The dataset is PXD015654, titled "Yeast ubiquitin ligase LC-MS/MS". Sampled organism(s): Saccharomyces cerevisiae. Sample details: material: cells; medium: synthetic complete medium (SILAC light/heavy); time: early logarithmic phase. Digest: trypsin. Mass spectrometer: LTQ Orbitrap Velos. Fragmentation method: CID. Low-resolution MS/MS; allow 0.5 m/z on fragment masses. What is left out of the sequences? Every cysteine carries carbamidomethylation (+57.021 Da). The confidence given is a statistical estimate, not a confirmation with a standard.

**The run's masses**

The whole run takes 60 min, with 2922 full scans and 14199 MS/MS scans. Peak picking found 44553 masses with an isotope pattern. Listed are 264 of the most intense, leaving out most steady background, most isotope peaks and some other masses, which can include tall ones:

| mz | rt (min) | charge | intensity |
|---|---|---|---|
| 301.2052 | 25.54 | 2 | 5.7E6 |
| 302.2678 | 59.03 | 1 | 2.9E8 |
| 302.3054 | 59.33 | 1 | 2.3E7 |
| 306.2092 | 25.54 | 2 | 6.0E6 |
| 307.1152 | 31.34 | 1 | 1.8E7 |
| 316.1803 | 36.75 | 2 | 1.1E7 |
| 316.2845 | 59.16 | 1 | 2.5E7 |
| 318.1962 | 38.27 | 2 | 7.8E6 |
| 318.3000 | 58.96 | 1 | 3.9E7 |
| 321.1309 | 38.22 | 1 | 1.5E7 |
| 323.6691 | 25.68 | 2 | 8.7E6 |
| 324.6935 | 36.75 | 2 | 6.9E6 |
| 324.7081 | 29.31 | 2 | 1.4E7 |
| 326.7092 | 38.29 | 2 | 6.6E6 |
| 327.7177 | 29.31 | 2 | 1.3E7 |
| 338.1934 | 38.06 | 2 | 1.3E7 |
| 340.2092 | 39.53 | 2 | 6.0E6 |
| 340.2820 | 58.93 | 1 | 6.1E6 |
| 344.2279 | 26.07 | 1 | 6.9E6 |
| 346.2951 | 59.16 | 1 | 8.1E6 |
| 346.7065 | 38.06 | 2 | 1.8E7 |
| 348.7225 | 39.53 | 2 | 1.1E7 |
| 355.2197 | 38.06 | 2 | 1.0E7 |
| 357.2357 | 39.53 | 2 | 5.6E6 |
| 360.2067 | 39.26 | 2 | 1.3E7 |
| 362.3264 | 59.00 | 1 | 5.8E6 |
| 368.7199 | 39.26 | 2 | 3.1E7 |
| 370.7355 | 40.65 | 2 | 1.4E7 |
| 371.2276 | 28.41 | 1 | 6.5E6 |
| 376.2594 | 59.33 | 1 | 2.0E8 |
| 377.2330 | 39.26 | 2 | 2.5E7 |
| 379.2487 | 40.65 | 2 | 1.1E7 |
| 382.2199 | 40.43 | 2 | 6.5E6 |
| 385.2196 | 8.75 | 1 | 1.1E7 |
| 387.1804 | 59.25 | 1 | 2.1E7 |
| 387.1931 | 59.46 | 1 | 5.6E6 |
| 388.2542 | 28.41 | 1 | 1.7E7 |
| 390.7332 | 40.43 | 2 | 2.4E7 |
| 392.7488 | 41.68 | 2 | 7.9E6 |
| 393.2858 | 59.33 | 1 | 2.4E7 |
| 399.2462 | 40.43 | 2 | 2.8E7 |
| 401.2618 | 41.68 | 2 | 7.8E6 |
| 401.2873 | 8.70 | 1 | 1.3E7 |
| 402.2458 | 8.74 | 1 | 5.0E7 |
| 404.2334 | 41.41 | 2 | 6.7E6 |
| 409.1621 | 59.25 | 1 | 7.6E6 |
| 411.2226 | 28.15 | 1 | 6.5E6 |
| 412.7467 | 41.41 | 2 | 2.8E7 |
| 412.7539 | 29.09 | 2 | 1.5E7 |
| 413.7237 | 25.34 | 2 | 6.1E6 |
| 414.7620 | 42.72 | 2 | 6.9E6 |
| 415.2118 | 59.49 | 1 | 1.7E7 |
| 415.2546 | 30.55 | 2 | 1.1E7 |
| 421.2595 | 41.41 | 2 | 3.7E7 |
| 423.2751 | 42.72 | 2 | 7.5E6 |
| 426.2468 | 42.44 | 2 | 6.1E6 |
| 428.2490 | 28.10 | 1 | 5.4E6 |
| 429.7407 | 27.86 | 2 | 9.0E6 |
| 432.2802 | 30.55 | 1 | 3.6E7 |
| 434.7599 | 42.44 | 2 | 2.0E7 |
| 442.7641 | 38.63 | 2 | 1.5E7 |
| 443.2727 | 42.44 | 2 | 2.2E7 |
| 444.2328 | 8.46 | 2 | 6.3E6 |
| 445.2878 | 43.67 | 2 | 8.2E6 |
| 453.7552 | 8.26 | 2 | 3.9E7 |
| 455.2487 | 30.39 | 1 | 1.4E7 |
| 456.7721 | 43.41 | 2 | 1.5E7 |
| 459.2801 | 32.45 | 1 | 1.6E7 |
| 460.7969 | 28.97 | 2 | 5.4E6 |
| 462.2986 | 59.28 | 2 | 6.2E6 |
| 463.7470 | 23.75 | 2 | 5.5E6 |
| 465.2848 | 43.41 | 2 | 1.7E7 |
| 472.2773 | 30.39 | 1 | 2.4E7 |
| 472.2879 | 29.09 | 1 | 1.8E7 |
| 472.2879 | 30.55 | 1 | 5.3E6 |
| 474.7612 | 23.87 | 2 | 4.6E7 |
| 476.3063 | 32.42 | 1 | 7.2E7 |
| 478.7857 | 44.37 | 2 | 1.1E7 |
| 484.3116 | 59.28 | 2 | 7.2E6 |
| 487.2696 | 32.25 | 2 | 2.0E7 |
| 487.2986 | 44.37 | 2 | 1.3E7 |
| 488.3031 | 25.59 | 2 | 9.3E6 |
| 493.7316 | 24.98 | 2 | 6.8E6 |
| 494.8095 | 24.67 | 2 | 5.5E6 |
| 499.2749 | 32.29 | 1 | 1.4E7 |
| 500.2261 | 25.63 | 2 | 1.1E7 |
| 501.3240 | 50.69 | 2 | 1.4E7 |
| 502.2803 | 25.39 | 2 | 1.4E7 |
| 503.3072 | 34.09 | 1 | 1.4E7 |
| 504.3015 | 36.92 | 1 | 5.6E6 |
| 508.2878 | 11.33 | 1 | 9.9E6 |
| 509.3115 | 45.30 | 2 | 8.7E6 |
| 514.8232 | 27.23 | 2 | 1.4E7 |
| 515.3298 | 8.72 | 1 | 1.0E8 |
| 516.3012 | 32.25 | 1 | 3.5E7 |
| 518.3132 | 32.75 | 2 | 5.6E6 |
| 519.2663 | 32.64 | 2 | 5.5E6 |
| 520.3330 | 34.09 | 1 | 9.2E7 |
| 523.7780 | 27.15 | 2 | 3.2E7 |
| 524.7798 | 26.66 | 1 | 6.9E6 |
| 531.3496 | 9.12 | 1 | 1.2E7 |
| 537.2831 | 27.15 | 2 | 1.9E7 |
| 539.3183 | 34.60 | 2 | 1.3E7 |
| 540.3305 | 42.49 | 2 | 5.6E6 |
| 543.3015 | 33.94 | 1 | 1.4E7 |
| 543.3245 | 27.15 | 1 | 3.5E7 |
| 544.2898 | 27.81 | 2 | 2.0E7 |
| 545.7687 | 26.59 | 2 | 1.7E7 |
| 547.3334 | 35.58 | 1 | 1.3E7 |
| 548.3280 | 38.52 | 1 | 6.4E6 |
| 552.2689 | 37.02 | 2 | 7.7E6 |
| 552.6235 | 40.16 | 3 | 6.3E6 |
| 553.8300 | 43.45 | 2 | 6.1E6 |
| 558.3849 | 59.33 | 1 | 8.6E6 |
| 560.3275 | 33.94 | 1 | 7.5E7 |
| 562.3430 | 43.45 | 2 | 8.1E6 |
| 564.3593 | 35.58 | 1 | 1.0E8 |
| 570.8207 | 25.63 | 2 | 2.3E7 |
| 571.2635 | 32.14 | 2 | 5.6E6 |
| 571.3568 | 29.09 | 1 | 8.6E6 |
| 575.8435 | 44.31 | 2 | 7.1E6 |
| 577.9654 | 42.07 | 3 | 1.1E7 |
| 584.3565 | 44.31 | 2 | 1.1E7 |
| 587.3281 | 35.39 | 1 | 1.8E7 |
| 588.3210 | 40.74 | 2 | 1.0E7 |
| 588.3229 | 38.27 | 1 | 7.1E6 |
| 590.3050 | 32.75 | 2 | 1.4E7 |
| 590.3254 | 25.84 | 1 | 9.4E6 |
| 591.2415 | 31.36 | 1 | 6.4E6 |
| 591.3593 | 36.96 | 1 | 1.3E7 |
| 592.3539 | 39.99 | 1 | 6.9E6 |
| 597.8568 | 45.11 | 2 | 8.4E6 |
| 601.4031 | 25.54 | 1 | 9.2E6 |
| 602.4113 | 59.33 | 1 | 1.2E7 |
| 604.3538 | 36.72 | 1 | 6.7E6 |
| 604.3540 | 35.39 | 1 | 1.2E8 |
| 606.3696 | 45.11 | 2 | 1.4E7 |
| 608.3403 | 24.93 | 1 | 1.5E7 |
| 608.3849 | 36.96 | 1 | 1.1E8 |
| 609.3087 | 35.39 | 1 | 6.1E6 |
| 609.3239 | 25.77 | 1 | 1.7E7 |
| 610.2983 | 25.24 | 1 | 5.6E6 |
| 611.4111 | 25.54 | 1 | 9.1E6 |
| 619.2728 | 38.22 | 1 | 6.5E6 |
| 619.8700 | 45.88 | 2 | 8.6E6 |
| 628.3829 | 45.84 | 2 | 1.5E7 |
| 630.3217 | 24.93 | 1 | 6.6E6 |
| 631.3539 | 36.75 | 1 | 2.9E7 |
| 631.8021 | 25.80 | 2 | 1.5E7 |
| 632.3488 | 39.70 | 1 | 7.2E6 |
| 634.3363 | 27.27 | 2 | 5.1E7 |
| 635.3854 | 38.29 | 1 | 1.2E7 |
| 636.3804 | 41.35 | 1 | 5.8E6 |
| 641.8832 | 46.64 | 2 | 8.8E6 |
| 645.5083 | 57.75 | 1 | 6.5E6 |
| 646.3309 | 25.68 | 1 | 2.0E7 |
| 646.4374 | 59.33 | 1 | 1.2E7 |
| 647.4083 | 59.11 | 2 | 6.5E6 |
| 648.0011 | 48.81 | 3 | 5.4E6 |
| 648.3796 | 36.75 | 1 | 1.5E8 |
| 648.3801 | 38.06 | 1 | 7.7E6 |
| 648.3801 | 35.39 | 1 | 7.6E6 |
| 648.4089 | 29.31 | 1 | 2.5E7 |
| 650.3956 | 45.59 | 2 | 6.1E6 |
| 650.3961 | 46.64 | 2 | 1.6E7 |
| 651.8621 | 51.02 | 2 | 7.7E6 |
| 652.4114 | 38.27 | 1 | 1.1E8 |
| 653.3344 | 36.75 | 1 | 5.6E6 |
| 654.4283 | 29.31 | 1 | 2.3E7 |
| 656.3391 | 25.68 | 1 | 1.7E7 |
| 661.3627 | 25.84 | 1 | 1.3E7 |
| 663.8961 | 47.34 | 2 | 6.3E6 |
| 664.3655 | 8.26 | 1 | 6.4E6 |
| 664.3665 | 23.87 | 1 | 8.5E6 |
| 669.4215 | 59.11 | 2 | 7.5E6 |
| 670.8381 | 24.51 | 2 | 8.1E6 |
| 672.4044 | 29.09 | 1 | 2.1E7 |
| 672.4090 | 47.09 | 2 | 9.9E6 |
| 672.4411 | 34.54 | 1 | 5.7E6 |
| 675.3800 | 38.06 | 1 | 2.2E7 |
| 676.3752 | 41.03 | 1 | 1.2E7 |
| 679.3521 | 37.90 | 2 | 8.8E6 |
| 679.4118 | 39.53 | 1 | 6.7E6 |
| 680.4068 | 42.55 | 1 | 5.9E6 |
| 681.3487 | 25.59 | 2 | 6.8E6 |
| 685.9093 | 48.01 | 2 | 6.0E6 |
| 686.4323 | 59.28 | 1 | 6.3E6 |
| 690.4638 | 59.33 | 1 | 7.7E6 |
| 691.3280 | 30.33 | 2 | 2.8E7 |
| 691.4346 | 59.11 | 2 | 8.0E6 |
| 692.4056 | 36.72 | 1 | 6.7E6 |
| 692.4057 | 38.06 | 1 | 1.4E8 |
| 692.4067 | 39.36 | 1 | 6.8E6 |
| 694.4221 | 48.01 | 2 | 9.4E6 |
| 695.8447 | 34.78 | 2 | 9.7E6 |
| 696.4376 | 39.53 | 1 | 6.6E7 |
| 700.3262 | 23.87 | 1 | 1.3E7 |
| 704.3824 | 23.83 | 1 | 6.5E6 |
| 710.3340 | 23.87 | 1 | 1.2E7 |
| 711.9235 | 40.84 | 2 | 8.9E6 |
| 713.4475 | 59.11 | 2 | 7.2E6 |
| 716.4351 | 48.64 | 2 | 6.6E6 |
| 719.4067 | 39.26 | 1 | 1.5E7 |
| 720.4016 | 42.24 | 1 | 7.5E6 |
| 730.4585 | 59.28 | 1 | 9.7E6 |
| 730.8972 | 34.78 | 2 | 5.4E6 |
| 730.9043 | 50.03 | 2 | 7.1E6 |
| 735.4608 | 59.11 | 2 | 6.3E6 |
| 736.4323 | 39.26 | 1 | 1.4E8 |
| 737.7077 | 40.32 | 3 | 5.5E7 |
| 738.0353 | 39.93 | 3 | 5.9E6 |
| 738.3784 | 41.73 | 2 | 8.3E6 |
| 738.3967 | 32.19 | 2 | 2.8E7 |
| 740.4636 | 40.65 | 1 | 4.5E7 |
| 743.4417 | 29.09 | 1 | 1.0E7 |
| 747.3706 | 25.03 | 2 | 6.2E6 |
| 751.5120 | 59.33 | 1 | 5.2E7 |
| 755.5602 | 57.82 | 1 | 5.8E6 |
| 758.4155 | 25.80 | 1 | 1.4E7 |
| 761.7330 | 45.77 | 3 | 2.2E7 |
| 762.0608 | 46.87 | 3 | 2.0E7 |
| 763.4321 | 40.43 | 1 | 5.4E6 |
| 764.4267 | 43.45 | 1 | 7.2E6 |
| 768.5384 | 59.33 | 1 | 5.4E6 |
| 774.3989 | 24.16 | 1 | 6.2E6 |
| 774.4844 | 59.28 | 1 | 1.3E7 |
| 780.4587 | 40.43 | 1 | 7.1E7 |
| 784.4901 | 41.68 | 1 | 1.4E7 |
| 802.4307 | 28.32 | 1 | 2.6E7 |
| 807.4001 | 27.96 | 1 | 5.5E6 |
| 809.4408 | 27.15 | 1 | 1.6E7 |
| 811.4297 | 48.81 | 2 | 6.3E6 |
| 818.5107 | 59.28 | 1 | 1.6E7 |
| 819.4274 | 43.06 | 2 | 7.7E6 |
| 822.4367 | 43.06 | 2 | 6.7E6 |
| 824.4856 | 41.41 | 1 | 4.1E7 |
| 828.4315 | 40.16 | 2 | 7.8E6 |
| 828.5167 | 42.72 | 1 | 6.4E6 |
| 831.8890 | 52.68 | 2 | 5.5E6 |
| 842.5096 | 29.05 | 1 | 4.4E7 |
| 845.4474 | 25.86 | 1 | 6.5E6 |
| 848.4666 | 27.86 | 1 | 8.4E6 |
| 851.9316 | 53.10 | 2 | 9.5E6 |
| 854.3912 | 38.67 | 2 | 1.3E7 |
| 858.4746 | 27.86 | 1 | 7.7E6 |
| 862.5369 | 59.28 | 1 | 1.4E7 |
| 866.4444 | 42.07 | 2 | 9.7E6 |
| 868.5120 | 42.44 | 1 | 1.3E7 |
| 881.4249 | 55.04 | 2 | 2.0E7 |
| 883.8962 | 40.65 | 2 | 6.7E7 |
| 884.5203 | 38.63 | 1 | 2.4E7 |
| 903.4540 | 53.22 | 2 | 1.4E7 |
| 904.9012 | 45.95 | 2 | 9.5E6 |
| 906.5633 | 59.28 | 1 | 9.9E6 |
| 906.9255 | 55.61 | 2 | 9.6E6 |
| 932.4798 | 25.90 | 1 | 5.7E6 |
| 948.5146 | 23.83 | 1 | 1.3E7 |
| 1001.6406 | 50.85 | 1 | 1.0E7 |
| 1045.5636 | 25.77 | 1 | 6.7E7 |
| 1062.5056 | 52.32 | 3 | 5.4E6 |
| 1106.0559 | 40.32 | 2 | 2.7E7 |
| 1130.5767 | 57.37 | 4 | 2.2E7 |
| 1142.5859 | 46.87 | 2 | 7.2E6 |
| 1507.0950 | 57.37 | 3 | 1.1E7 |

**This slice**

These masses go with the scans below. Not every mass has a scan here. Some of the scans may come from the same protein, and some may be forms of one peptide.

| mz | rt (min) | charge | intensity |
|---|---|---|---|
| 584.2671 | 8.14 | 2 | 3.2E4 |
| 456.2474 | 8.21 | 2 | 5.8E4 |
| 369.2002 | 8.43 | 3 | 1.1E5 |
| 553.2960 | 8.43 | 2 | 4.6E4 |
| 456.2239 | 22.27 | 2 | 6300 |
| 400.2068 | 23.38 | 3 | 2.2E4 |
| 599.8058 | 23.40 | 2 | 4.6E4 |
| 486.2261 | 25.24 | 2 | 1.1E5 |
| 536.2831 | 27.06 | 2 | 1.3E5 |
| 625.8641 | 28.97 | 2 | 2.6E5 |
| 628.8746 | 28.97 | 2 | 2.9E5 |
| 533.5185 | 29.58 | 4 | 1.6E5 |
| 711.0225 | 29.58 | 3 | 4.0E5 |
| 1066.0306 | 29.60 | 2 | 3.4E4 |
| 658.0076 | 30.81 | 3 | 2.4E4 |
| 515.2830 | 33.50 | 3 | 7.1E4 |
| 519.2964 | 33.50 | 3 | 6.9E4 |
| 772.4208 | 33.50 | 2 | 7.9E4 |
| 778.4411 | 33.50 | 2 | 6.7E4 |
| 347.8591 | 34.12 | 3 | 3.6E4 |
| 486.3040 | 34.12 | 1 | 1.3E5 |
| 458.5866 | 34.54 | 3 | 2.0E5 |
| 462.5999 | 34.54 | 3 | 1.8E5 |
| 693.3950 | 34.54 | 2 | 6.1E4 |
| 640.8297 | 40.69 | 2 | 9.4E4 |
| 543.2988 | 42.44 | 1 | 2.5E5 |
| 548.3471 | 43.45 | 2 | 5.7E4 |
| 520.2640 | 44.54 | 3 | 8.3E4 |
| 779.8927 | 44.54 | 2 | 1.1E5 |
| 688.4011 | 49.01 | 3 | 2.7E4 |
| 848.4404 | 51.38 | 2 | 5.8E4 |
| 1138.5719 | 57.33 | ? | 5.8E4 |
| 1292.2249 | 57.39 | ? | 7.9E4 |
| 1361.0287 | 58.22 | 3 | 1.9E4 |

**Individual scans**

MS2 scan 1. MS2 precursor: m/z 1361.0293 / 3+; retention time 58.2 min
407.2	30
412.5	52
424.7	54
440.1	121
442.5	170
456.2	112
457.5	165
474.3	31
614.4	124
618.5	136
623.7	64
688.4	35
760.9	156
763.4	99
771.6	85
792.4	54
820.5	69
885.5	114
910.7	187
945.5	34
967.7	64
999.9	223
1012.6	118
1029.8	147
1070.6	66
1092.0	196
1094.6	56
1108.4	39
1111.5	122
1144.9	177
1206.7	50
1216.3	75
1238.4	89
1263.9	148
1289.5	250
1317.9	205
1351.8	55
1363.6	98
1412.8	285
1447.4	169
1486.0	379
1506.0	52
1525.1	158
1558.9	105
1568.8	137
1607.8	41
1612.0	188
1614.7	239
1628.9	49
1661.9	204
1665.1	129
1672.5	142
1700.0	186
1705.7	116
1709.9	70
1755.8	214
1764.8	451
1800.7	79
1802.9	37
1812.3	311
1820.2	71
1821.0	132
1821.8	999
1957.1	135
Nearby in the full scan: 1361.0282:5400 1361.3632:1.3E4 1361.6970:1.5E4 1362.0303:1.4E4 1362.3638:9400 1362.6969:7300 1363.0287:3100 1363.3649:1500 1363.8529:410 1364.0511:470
Ions assigned: -
Peptide call: none found

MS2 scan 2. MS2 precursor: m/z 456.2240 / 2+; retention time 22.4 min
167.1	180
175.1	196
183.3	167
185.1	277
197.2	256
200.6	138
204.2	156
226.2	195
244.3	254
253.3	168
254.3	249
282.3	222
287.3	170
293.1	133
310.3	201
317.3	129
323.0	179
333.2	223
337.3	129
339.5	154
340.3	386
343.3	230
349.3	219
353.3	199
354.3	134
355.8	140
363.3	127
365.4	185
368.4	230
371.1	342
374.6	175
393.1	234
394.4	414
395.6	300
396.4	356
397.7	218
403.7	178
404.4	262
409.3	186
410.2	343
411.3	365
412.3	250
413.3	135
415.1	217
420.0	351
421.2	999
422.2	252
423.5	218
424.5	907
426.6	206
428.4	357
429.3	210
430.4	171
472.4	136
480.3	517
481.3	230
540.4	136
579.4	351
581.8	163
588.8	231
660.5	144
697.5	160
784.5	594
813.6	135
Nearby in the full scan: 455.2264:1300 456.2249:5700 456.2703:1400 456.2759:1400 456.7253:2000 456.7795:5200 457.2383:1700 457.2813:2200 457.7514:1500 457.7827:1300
Ions assigned: -
Peptide call: no reliable match

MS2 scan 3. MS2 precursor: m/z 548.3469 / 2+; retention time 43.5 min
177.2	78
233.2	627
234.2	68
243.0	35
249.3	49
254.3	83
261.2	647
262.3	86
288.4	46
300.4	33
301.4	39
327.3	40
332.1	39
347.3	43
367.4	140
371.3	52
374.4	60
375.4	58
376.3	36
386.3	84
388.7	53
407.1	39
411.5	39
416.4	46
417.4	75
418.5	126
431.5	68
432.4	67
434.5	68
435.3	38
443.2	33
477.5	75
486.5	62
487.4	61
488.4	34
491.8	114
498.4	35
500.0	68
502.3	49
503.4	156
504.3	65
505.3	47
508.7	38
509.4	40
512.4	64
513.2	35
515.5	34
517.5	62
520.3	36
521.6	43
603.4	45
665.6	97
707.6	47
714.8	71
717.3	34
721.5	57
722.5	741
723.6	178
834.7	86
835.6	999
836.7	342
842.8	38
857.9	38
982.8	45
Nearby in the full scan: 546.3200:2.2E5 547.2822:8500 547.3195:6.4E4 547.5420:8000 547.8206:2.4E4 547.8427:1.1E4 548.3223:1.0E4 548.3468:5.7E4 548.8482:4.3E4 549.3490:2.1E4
Ions assigned: 233.2 is a2; 254.3 is y2; 261.2 is b2; 367.4 is y3; 374.4 is b3; 418.5 is y8++; 431.5 is b4; 491.8 is y9++; 665.6 is y6; 722.5 is y7; 723.6 is y7 isotope; 835.6 is y8; 836.7 is y8 isotope
Peptide call: LFLGQGLITK[+6.0201]
Probability correct: 0.99

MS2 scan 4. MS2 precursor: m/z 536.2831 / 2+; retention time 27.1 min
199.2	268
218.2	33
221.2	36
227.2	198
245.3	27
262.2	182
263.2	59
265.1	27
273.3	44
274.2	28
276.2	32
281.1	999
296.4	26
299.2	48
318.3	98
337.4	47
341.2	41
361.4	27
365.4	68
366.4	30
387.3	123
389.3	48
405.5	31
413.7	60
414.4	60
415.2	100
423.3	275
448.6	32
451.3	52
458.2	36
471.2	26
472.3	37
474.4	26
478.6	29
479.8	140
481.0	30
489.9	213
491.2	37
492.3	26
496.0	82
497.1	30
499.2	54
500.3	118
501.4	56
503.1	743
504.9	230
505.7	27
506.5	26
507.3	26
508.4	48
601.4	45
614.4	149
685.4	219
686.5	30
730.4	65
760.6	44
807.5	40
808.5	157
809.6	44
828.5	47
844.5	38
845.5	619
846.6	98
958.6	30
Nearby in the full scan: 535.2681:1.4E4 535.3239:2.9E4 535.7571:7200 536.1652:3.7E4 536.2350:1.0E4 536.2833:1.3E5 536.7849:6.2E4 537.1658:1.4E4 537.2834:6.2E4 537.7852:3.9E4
Ions assigned: 199.2 is a2; 227.2 is b2; 337.4 is y3; 387.3 is b3; 423.3 is y7++; 451.3 is y4; 458.2 is b4; 479.8 is y8++; 614.4 is y5; 685.4 is y6; 686.5 is y6 isotope; 845.5 is y7; 846.6 is y7 isotope; 958.6 is y8
Peptide call: ILCAYNSPK[+6.0201]
Probability correct: 0.99

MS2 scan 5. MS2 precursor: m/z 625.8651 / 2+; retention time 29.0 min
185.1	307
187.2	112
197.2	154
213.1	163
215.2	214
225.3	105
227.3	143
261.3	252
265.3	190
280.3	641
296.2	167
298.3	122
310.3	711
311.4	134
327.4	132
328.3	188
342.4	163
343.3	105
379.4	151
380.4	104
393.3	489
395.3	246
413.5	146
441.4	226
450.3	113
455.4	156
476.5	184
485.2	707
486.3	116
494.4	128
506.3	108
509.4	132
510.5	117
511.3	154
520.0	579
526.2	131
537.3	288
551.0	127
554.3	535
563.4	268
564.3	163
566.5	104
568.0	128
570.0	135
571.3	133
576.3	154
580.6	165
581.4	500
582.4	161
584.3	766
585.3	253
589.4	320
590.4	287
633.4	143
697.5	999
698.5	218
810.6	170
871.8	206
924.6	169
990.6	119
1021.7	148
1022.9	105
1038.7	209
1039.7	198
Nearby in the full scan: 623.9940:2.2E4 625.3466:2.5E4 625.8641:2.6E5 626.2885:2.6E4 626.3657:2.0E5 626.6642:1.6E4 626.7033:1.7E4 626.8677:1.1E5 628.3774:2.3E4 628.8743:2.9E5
Ions assigned: 185.1 is a2; 213.1 is b2; 261.3 is y2; 310.3 is b3-NH3; 327.4 is b3; 441.4 is b4; 485.2 is y4; 486.3 is y4 isotope; 520.0 is y9++; 537.3 is b5-NH3; 554.3 is b5; 584.3 is y5; 585.3 is y5 isotope; 697.5 is y6; 698.5 is y6 isotope; 810.6 is y7; 924.6 is y8; 990.6 is b9; 1038.7 is y9
Peptide call: VLNNLIVSHNK
Probability correct: 0.99

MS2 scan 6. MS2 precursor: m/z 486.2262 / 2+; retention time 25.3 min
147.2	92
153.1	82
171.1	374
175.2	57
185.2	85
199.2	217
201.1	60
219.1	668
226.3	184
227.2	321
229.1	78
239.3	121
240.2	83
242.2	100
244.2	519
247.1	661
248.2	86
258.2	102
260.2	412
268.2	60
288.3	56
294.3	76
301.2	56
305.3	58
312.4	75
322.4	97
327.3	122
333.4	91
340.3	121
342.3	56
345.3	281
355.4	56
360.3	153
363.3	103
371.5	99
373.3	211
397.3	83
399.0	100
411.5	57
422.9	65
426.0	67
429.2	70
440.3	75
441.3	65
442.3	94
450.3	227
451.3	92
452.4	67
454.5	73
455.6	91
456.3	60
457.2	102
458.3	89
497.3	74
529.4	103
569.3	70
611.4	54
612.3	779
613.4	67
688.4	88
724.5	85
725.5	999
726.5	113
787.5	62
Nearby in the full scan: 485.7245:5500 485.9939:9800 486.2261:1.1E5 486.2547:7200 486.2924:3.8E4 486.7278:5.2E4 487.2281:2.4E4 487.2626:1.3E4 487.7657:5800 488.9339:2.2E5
Ions assigned: 153.1 is y1; 219.1 is a2; 229.1 is b2-H2O; 247.1 is b2; 342.3 is b3-H2O; 360.3 is b3; 363.3 is y6++; 457.2 is b4-H2O; 497.3 is y4; 612.3 is y5; 613.4 is y5 isotope; 725.5 is y6; 726.5 is y6 isotope
Peptide call: DMLDENTK[+6.0201]
Probability correct: 0.98

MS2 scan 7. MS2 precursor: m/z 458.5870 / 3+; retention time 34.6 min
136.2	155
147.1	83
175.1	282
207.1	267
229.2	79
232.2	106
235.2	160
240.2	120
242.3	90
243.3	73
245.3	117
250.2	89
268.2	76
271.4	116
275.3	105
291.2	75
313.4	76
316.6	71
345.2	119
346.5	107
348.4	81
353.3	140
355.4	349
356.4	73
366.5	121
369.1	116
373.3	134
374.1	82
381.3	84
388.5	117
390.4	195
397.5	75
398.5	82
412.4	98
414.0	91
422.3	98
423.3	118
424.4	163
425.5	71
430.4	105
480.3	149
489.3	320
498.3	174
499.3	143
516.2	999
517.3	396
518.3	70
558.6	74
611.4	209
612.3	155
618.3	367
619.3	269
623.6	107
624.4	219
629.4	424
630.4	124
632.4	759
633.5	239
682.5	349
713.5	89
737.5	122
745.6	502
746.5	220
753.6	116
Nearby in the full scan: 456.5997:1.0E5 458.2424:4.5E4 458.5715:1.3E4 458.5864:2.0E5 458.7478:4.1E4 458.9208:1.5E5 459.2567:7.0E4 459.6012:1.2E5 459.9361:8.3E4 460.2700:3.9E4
Ions assigned: 136.2 is imm(Y); 147.1 is y1; 275.3 is y2; 353.3 is b3; 373.3 is y6++; 388.5 is y3; 498.3 is b4-H2O; 516.2 is b4; 517.3 is b4 isotope; 611.4 is b5-H2O; 629.4 is b5; 630.4 is b5 isotope; 632.4 is y5; 633.5 is y5 isotope; 745.6 is y6; 746.5 is y6 isotope
Peptide call: HTNYLLDELKK
Probability correct: 0.99

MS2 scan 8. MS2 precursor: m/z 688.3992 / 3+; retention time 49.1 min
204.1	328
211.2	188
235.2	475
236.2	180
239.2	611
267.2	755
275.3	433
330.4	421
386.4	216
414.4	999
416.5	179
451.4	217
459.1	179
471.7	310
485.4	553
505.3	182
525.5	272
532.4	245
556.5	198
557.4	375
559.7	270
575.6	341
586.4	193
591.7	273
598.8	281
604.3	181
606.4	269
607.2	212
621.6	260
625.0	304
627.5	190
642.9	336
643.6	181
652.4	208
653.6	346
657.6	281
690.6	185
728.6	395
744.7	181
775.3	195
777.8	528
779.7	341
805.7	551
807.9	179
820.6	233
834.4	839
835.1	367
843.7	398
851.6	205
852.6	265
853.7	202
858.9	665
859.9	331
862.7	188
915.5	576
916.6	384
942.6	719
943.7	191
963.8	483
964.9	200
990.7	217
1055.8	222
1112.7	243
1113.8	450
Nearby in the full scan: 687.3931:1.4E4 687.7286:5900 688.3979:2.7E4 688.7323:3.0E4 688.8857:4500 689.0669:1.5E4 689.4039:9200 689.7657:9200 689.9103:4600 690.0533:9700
Ions assigned: 235.2 is b2; 591.7 is y5; 606.4 is y11++; 642.9 is y19+++; 690.6 is y6; 779.7 is y15++; 805.7 is y7; 807.9 is y16++; 852.6 is b9; 858.9 is y17++; 915.5 is y18++; 942.6 is y8; 943.7 is y8 isotope; 963.8 is y19++; 1055.8 is y9; 1112.7 is y10
Peptide call: HPLTGGGMTVGLHDVVLLIK[+6.0201]
Probability correct: 0.99

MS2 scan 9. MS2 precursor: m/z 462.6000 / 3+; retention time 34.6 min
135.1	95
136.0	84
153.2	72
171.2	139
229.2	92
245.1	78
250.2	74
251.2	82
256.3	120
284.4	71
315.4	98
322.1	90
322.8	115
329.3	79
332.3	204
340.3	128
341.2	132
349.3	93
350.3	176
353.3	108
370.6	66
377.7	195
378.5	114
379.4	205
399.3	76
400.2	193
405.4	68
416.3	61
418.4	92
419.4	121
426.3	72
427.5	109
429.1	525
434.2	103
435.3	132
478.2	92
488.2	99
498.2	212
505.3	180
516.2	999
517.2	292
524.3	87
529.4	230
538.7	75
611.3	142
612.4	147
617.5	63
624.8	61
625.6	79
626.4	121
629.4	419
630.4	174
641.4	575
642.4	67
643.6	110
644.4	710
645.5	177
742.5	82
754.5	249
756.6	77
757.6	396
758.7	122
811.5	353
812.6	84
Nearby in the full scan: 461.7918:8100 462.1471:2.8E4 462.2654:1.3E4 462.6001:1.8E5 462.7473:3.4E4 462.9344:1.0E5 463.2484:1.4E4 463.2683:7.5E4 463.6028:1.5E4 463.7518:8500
Against scan 7, the neutral mass is about 12.04 Da heavier. Shared peaks include that scan's b3, b4 and b5. Moved by the same mass, divided by the ion's charge: that scan's y3 to 400.2, y5 to 644.4, y6 to 757.6, y6++ to 379.4.
Ions assigned: 153.2 is y1; 315.4 is b5++; 322.8 is y5++; 353.3 is b3; 379.4 is y6++; 400.2 is y3; 429.1 is b7++; 498.2 is b4-H2O; 516.2 is b4; 517.2 is b4 isotope; 529.4 is y4; 617.5 is b10++; 624.8 is y10++; 629.4 is b5; 630.4 is b5 isotope; 644.4 is y5; 645.5 is y5 isotope; 742.5 is b6; 757.6 is y6; 758.7 is y6 isotope
Peptide call: HTNYLLDELK[+6.0201]K[+6.0201]
Probability correct: 0.99

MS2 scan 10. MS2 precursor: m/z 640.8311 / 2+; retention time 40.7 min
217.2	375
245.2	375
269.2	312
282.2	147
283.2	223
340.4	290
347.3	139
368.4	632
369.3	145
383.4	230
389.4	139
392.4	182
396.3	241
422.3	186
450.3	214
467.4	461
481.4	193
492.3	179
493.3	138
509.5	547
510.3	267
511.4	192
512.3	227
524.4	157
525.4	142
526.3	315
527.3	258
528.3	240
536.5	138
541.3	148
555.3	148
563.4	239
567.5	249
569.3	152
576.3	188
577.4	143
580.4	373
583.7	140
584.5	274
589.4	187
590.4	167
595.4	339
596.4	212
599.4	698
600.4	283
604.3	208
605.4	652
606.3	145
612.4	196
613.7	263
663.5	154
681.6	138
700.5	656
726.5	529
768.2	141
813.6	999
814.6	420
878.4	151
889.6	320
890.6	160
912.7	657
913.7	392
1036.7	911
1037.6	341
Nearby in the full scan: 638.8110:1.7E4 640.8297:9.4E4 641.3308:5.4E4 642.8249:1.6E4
Ions assigned: 217.2 is a2; 245.2 is b2; 282.2 is y2; 383.4 is y3; 392.4 is b3; 512.3 is y4; 555.3 is b4; 584.5 is y9++; 726.5 is y6; 889.6 is y7; 890.6 is y7 isotope; 1036.7 is y8; 1037.6 is y8 isotope
Peptide call: LMFYTIETEK[+6.0201]
Probability correct: 0.99

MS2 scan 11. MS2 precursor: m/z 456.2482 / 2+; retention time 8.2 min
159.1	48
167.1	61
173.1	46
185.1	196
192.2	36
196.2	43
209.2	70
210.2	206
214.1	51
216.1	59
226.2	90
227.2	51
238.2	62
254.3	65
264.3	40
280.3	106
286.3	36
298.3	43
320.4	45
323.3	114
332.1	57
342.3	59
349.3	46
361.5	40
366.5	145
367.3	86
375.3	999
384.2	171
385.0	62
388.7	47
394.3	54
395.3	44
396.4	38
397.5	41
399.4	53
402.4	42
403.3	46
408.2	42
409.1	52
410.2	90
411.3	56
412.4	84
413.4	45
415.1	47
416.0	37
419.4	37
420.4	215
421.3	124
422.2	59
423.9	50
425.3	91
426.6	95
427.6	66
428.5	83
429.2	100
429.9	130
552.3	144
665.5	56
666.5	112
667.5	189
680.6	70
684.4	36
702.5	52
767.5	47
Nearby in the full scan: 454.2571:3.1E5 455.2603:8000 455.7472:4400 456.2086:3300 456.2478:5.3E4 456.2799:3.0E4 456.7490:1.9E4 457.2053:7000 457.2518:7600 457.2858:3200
Ions assigned: 192.2 is y2-H2O; 210.2 is y2; 214.1 is b3-H2O; 226.2 is y4++; 323.3 is y3; 375.3 is y7-H2O++; 384.2 is y7++; 552.3 is y5; 680.6 is y6; 684.4 is b7-H2O; 767.5 is y7
Peptide call: GSSQTQLGK[+6.0201]
Probability correct: 0.99

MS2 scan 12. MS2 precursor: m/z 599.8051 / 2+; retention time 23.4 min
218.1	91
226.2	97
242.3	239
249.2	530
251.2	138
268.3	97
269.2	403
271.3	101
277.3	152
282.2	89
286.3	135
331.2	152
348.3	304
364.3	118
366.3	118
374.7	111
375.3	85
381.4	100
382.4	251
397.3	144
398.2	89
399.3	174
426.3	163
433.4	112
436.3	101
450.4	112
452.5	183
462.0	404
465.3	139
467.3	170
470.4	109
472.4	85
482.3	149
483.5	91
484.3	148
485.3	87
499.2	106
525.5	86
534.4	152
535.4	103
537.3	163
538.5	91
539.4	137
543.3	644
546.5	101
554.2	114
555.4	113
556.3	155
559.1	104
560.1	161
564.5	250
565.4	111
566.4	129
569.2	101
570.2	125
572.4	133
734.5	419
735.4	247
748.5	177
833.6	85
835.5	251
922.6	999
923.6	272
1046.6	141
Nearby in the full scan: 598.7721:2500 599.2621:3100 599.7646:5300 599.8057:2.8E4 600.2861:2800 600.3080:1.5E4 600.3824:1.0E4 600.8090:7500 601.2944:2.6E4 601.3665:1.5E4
Ions assigned: 249.2 is a2; 277.3 is b2; 282.2 is y2; 364.3 is b3; 433.4 is b4-H2O; 462.0 is y8++; 482.3 is y4; 543.3 is y9++; 748.5 is y6; 835.5 is y7; 922.6 is y8; 923.6 is y8 isotope; 1046.6 is b9
Peptide call: LYSSHESIEK[+6.0201]
Probability correct: 0.99

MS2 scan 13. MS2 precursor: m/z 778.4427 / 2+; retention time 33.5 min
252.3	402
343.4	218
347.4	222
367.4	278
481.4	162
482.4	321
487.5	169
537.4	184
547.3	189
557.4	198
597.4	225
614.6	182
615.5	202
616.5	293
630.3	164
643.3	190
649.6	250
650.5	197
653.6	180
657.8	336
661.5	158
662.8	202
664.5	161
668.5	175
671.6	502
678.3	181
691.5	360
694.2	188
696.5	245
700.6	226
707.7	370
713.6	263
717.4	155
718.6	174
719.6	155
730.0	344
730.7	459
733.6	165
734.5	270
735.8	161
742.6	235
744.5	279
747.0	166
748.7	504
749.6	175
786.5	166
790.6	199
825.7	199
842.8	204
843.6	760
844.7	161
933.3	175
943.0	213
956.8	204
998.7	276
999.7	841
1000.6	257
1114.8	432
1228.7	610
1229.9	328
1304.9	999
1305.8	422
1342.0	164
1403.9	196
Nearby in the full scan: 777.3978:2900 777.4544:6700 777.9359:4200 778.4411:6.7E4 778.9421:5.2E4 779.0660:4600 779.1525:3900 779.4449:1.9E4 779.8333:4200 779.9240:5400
Ions assigned: 252.3 is y2; 367.4 is y3; 482.4 is y4; 557.4 is b5; 597.4 is b6-NH3; 614.6 is b6; 616.5 is y5; 671.6 is y12++; 696.5 is b7-NH3; 730.7 is y6; 843.6 is y7; 844.7 is y7 isotope; 999.7 is y9; 1000.6 is y9 isotope; 1114.8 is y10; 1228.7 is y11; 1229.9 is y11 isotope; 1304.9 is b12; 1305.8 is b12 isotope; 1403.9 is b13
Peptide call: TLINDGVLNK[+6.0201]DDVK[+6.0201]
Probability correct: 0.99

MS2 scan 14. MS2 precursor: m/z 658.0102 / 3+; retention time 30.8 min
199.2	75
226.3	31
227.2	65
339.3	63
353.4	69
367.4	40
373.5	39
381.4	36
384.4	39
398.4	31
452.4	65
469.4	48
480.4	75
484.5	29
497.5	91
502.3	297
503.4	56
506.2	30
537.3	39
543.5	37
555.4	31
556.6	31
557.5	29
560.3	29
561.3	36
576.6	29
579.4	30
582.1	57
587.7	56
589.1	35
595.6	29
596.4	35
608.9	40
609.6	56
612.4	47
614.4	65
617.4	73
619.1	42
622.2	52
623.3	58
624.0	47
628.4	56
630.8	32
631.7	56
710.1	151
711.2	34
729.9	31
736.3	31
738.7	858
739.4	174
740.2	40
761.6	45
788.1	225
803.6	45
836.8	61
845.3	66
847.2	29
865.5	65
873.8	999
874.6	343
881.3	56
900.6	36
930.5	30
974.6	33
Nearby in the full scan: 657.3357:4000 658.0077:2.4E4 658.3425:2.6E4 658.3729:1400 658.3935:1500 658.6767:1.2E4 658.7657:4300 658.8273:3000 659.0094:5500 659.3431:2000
Ions assigned: 227.2 is b2; 398.4 is b4; 497.5 is b5; 502.3 is y4; 503.4 is y4 isotope; 617.4 is y5; 710.1 is y13++; 738.7 is y14++; 788.1 is y15++; 873.8 is y17++
Peptide call: LLGNVGNSSNTGIKDPTER
Probability correct: 0.99

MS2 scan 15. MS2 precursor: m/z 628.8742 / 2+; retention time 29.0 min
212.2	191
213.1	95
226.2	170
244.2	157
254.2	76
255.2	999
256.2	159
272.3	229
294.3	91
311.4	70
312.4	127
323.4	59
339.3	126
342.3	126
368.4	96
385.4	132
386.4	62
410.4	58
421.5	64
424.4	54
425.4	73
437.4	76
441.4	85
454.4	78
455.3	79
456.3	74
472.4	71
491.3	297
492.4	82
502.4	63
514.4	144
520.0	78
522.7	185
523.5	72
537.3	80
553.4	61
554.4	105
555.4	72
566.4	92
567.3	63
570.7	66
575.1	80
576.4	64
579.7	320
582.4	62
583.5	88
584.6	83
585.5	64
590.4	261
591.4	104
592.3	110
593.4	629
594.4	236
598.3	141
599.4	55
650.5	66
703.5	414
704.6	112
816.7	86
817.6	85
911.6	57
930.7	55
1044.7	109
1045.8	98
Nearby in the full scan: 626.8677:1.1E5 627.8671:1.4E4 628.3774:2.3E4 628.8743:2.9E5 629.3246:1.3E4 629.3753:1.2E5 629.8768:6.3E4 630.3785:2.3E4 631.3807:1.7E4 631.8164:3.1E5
Compared with scan 5, the neutral mass is about 6.02 Da heavier. Recurring here: scan 5's b4 and b5. Shifted by that mass: scan 5's y4 to 491.3, y5 to 590.4, y6 to 703.5, y7 to 816.7, y8 to 930.7.
Ions assigned: 441.4 is b4; 491.3 is y4; 492.4 is y4 isotope; 537.3 is b5-NH3; 554.4 is b5; 579.7 is y10++; 590.4 is y5; 591.4 is y5 isotope; 650.5 is b6-NH3; 703.5 is y6; 704.6 is y6 isotope; 816.7 is y7; 930.7 is y8; 1044.7 is y9
Peptide call: VLNNLIVSHNK[+6.0201]
Probability correct: 0.99

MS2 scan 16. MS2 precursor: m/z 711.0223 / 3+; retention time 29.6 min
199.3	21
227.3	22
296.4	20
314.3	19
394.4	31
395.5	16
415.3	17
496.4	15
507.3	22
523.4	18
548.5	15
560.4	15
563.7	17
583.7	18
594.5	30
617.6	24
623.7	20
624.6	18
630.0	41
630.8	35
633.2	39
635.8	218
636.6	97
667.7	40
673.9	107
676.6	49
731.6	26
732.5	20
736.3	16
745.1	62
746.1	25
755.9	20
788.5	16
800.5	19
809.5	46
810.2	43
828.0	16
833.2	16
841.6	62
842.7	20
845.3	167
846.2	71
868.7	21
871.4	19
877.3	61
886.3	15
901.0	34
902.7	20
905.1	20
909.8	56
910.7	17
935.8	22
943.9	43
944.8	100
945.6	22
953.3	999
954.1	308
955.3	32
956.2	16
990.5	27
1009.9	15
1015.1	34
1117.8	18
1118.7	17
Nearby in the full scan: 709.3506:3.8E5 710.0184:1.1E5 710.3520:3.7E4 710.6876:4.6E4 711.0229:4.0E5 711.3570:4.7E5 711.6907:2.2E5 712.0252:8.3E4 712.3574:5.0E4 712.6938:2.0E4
Ions assigned: 199.3 is a2; 227.3 is b2; 296.4 is b3-H2O; 394.4 is y4; 594.5 is y6; 633.2 is y12++; 635.8 is y18+++ or b12-NH3++; 731.6 is y7; 745.1 is y14++; 809.5 is y15++; 845.3 is y16++ or y8; 905.1 is b17++; 909.8 is y17++; 953.3 is y18++
Peptide call: LISEAESHFSQGNHAEAVAK[+6.0201]
Probability correct: 0.99

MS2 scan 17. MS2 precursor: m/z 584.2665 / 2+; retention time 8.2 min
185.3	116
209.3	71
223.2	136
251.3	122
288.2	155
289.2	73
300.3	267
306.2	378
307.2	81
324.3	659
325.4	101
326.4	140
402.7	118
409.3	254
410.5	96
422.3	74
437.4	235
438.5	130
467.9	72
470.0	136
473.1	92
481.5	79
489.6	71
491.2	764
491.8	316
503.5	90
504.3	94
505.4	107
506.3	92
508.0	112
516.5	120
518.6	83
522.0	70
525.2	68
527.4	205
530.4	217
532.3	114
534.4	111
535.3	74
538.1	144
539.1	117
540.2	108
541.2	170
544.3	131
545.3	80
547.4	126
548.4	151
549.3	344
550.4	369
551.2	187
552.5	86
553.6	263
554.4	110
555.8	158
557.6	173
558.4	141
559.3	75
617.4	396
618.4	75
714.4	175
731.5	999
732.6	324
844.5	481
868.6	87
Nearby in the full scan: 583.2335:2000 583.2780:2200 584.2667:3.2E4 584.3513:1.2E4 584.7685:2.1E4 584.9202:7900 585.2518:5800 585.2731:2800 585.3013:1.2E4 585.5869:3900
Ions assigned: 185.3 is y1; 300.3 is y2; 306.2 is b3-H2O; 324.3 is b3; 409.3 is a4; 437.4 is b4; 491.2 is y8++; 530.4 is y4; 534.4 is b5-NH3; 617.4 is y5; 618.4 is y5 isotope; 714.4 is y6-NH3; 731.5 is y6; 732.6 is y6 isotope; 844.5 is y7; 868.6 is b8
Peptide call: GEHINSTEDR[+10.0083]
Probability correct: 0.99

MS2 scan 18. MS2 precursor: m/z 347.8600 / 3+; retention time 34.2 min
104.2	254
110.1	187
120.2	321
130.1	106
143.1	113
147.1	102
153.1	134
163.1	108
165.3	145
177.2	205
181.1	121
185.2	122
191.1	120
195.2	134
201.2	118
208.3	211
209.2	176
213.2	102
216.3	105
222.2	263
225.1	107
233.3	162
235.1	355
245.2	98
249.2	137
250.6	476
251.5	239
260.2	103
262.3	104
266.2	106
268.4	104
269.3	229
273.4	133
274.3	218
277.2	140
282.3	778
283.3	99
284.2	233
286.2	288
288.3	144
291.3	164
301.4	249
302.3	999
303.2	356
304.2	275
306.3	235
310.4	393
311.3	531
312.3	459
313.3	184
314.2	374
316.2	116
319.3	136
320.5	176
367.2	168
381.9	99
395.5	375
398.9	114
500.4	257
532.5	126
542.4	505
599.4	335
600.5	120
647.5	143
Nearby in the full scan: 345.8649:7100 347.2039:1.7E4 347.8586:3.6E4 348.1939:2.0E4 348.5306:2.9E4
Ions assigned: -
Peptide call: no confident match

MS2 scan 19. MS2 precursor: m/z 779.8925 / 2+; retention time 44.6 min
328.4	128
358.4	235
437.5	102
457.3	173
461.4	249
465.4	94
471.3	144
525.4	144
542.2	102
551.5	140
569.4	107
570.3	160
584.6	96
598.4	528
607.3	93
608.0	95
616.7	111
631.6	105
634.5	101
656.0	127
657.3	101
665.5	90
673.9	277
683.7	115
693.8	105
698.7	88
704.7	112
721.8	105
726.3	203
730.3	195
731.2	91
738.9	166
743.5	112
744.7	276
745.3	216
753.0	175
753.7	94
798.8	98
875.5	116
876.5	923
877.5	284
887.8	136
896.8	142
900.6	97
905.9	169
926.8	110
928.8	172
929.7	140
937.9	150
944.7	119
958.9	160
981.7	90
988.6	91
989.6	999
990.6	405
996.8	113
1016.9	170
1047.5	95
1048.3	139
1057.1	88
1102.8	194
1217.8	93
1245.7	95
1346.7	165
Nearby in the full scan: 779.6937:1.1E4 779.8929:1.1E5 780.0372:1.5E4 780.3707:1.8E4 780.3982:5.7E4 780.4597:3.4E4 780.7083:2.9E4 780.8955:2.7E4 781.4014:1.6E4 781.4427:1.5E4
Ions assigned: 328.4 is b3; 457.3 is b4; 461.4 is y3; 570.3 is b5; 598.4 is y4; 673.9 is y10++; 876.5 is y6; 877.5 is y6 isotope; 989.6 is y7; 990.6 is y7 isotope; 1102.8 is y8; 1245.7 is b10; 1346.7 is y10
Peptide call: VLDELLDYHFER[+10.0083]
Probability correct: 0.99

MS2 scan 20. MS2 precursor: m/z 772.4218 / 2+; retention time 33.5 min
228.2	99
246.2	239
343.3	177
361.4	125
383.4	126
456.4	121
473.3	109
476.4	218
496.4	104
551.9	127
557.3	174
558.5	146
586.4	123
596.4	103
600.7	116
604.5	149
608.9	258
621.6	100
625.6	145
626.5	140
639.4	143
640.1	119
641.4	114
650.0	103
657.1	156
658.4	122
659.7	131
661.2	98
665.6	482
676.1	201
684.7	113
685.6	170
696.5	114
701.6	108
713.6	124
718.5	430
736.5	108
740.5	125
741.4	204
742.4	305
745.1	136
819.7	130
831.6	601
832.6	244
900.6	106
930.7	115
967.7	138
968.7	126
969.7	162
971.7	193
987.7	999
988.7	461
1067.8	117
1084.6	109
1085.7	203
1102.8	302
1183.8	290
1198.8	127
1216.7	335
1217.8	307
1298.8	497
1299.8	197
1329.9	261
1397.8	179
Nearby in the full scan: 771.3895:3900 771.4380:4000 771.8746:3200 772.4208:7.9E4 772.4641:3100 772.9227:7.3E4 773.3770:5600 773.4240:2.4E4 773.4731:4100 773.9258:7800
Against scan 13, this peptide measures about 12.04 Da lighter. Shared peaks include that scan's b5. Shifted by that mass: scan 13's y5 to 604.5, y6 to 718.5, y7 to 831.6, y9 to 987.7, y10 to 1102.8.
Ions assigned: 246.2 is y2; 343.3 is y3-H2O; 361.4 is y3; 476.4 is y4; 551.9 is y10++; 557.3 is b5; 586.4 is a6 or y5-H2O; 596.4 is b6-H2O; 604.5 is y5; 608.9 is y11++; 665.6 is y12++; 696.5 is b7-NH3; 713.6 is b7; 718.5 is y6; 831.6 is y7; 832.6 is y7 isotope; 930.7 is y8; 969.7 is y9-H2O; 987.7 is y9; 988.7 is y9 isotope; 1084.6 is y10-H2O; 1102.8 is y10; 1183.8 is b11; 1216.7 is y11; 1217.8 is y11 isotope; 1298.8 is b12; 1299.8 is b12 isotope; 1329.9 is y12; 1397.8 is b13
Peptide call: TLINDGVLNKDDVK
Probability correct: 0.99

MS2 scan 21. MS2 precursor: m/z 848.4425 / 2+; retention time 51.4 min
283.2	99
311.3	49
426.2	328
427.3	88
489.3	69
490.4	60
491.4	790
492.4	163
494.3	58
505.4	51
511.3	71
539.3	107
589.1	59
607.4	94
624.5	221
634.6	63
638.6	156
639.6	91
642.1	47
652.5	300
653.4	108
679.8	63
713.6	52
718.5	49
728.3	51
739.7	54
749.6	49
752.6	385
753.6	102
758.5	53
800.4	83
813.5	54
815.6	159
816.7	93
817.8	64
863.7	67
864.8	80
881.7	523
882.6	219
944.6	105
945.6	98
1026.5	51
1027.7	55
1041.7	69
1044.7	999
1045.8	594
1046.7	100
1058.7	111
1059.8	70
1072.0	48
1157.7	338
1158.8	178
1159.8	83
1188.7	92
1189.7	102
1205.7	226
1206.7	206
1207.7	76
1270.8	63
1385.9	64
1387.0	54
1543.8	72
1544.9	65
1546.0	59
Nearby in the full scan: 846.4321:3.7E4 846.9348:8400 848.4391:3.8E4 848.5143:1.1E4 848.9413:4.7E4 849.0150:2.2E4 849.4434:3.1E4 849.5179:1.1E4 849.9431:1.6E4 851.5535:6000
Ions assigned: 283.2 is a2; 311.3 is b2; 426.2 is b3; 427.3 is b3 isotope; 491.4 is y4; 492.4 is y4 isotope; 539.3 is b4; 624.5 is a5; 634.6 is b5-H2O; 638.6 is y5; 652.5 is b5; 653.4 is b5 isotope; 752.6 is y6; 753.6 is y6 isotope; 815.6 is b6; 816.7 is b6 isotope; 863.7 is y7-H2O; 881.7 is y7; 882.6 is y7 isotope; 944.6 is b7; 1027.7 is y8-NH3; 1041.7 is b8-NH3; 1044.7 is y8; 1045.8 is y8 isotope; 1058.7 is b8; 1059.8 is b8 isotope; 1157.7 is y9; 1158.8 is y9 isotope; 1188.7 is b9-NH3; 1205.7 is b9; 1206.7 is b9 isotope; 1270.8 is y10; 1385.9 is y11; 1387.0 is y11 isotope; 1543.8 is b12; 1544.9 is b12 isotope
Peptide call: FYDLLYENFPQIK[+6.0201]
Probability correct: 0.99

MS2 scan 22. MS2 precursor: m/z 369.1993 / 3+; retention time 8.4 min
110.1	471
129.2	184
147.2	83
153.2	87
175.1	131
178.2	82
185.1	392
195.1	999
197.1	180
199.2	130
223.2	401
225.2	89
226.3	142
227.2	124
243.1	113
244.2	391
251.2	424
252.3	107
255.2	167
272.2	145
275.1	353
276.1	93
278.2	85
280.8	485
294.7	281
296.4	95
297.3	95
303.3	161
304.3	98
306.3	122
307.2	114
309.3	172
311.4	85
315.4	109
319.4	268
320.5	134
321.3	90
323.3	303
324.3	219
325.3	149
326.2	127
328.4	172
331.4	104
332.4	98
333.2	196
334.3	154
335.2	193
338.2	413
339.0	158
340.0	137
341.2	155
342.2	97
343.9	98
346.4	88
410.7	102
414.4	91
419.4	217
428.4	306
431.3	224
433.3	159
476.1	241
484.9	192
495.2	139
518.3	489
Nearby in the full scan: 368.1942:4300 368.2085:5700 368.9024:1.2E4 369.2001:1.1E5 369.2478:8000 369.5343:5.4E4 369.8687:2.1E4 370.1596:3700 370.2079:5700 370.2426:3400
Ions assigned: 110.1 is imm(H); 175.1 is y1; 223.2 is a2; 251.2 is b2; 294.7 is b5++; 303.3 is y2; 328.4 is y5++; 338.2 is b6++; 428.4 is y7++; 431.3 is y3; 484.9 is y8++; 518.3 is y4
Peptide call: HLLSHSQQR
Probability correct: 0.99

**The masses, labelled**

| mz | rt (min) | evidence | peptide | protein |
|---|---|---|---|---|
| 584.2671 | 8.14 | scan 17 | GEHINSTEDR[+10.0083] | PGI1 |
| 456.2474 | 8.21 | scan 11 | GSSQTQLGK[+6.0201] | RNQ1 |
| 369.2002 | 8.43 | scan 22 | HLLSHSQQR | MOT3 |
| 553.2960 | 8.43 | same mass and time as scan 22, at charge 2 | HLLSHSQQR | MOT3 |
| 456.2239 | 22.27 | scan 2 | no label | - |
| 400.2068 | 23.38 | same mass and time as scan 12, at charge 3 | LYSSHESIEK[+6.0201] | CAB1 |
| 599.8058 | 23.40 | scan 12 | LYSSHESIEK[+6.0201] | CAB1 |
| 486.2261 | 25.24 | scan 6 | DMLDENTK[+6.0201] | SAM1 (or a close relative) |
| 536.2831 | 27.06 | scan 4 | ILCAYNSPK[+6.0201] | ERG1 |
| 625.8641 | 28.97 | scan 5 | VLNNLIVSHNK | MOT3 |
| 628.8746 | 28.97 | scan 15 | VLNNLIVSHNK[+6.0201] | MOT3 |
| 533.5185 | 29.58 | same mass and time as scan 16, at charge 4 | LISEAESHFSQGNHAEAVAK[+6.0201] | RNQ1 |
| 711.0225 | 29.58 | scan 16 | LISEAESHFSQGNHAEAVAK[+6.0201] | RNQ1 |
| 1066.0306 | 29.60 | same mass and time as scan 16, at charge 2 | LISEAESHFSQGNHAEAVAK[+6.0201] | RNQ1 |
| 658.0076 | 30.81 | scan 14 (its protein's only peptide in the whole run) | LLGNVGNSSNTGIKDPTER | BAG7 (rests on one peptide) |
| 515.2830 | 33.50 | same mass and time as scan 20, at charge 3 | TLINDGVLNKDDVK | MOT3 |
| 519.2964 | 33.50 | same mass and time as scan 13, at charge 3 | TLINDGVLNK[+6.0201]DDVK[+6.0201] | MOT3 |
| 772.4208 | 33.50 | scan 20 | TLINDGVLNKDDVK | MOT3 |
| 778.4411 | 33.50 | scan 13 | TLINDGVLNK[+6.0201]DDVK[+6.0201] | MOT3 |
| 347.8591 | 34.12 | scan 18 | no label | - |
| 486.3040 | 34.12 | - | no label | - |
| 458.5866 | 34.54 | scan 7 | HTNYLLDELKK | MOT3 |
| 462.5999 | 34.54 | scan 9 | HTNYLLDELK[+6.0201]K[+6.0201] | MOT3 |
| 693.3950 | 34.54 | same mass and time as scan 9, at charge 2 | HTNYLLDELK[+6.0201]K[+6.0201] | MOT3 |
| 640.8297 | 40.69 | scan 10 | LMFYTIETEK[+6.0201] | CAB1 |
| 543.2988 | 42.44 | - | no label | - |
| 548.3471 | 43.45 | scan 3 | LFLGQGLITK[+6.0201] | RTN1 |
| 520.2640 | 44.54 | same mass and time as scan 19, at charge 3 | VLDELLDYHFER[+10.0083] | ERG1 |
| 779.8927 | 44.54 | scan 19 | VLDELLDYHFER[+10.0083] | ERG1 |
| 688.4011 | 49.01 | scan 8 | HPLTGGGMTVGLHDVVLLIK[+6.0201] | ERG1 |
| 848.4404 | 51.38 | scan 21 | FYDLLYENFPQIK[+6.0201] | CAB1 |
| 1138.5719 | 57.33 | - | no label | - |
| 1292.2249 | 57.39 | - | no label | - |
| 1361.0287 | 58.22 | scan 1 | no label | - |

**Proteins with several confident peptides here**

- Scans 4, 8 and 19: 3 peptides of Squalene epoxidase ERG1 (ERG1, P32476). These scans cover residues 270-278, 341-360 and 373-384 of its 496 residues.
- Scans 5, 7, 9, 13, 15, 20 and 22: 4 peptides of Transcriptional activator/repressor MOT3 (MOT3, P54785). These scans cover residues 364-372, 397-407, 465-478 and 480-490 of its 490 residues.
- Scans 10, 12 and 21: 3 peptides of Pantothenate kinase CAB1 (CAB1, Q04430). These scans cover residues 42-51, 86-98 and 259-268 of its 367 residues.
- Scans 11 and 16: 2 peptides of [PIN+] prion protein RNQ1 (RNQ1, P25367). These scans cover residues 6-25 and 85-93 of its 405 residues.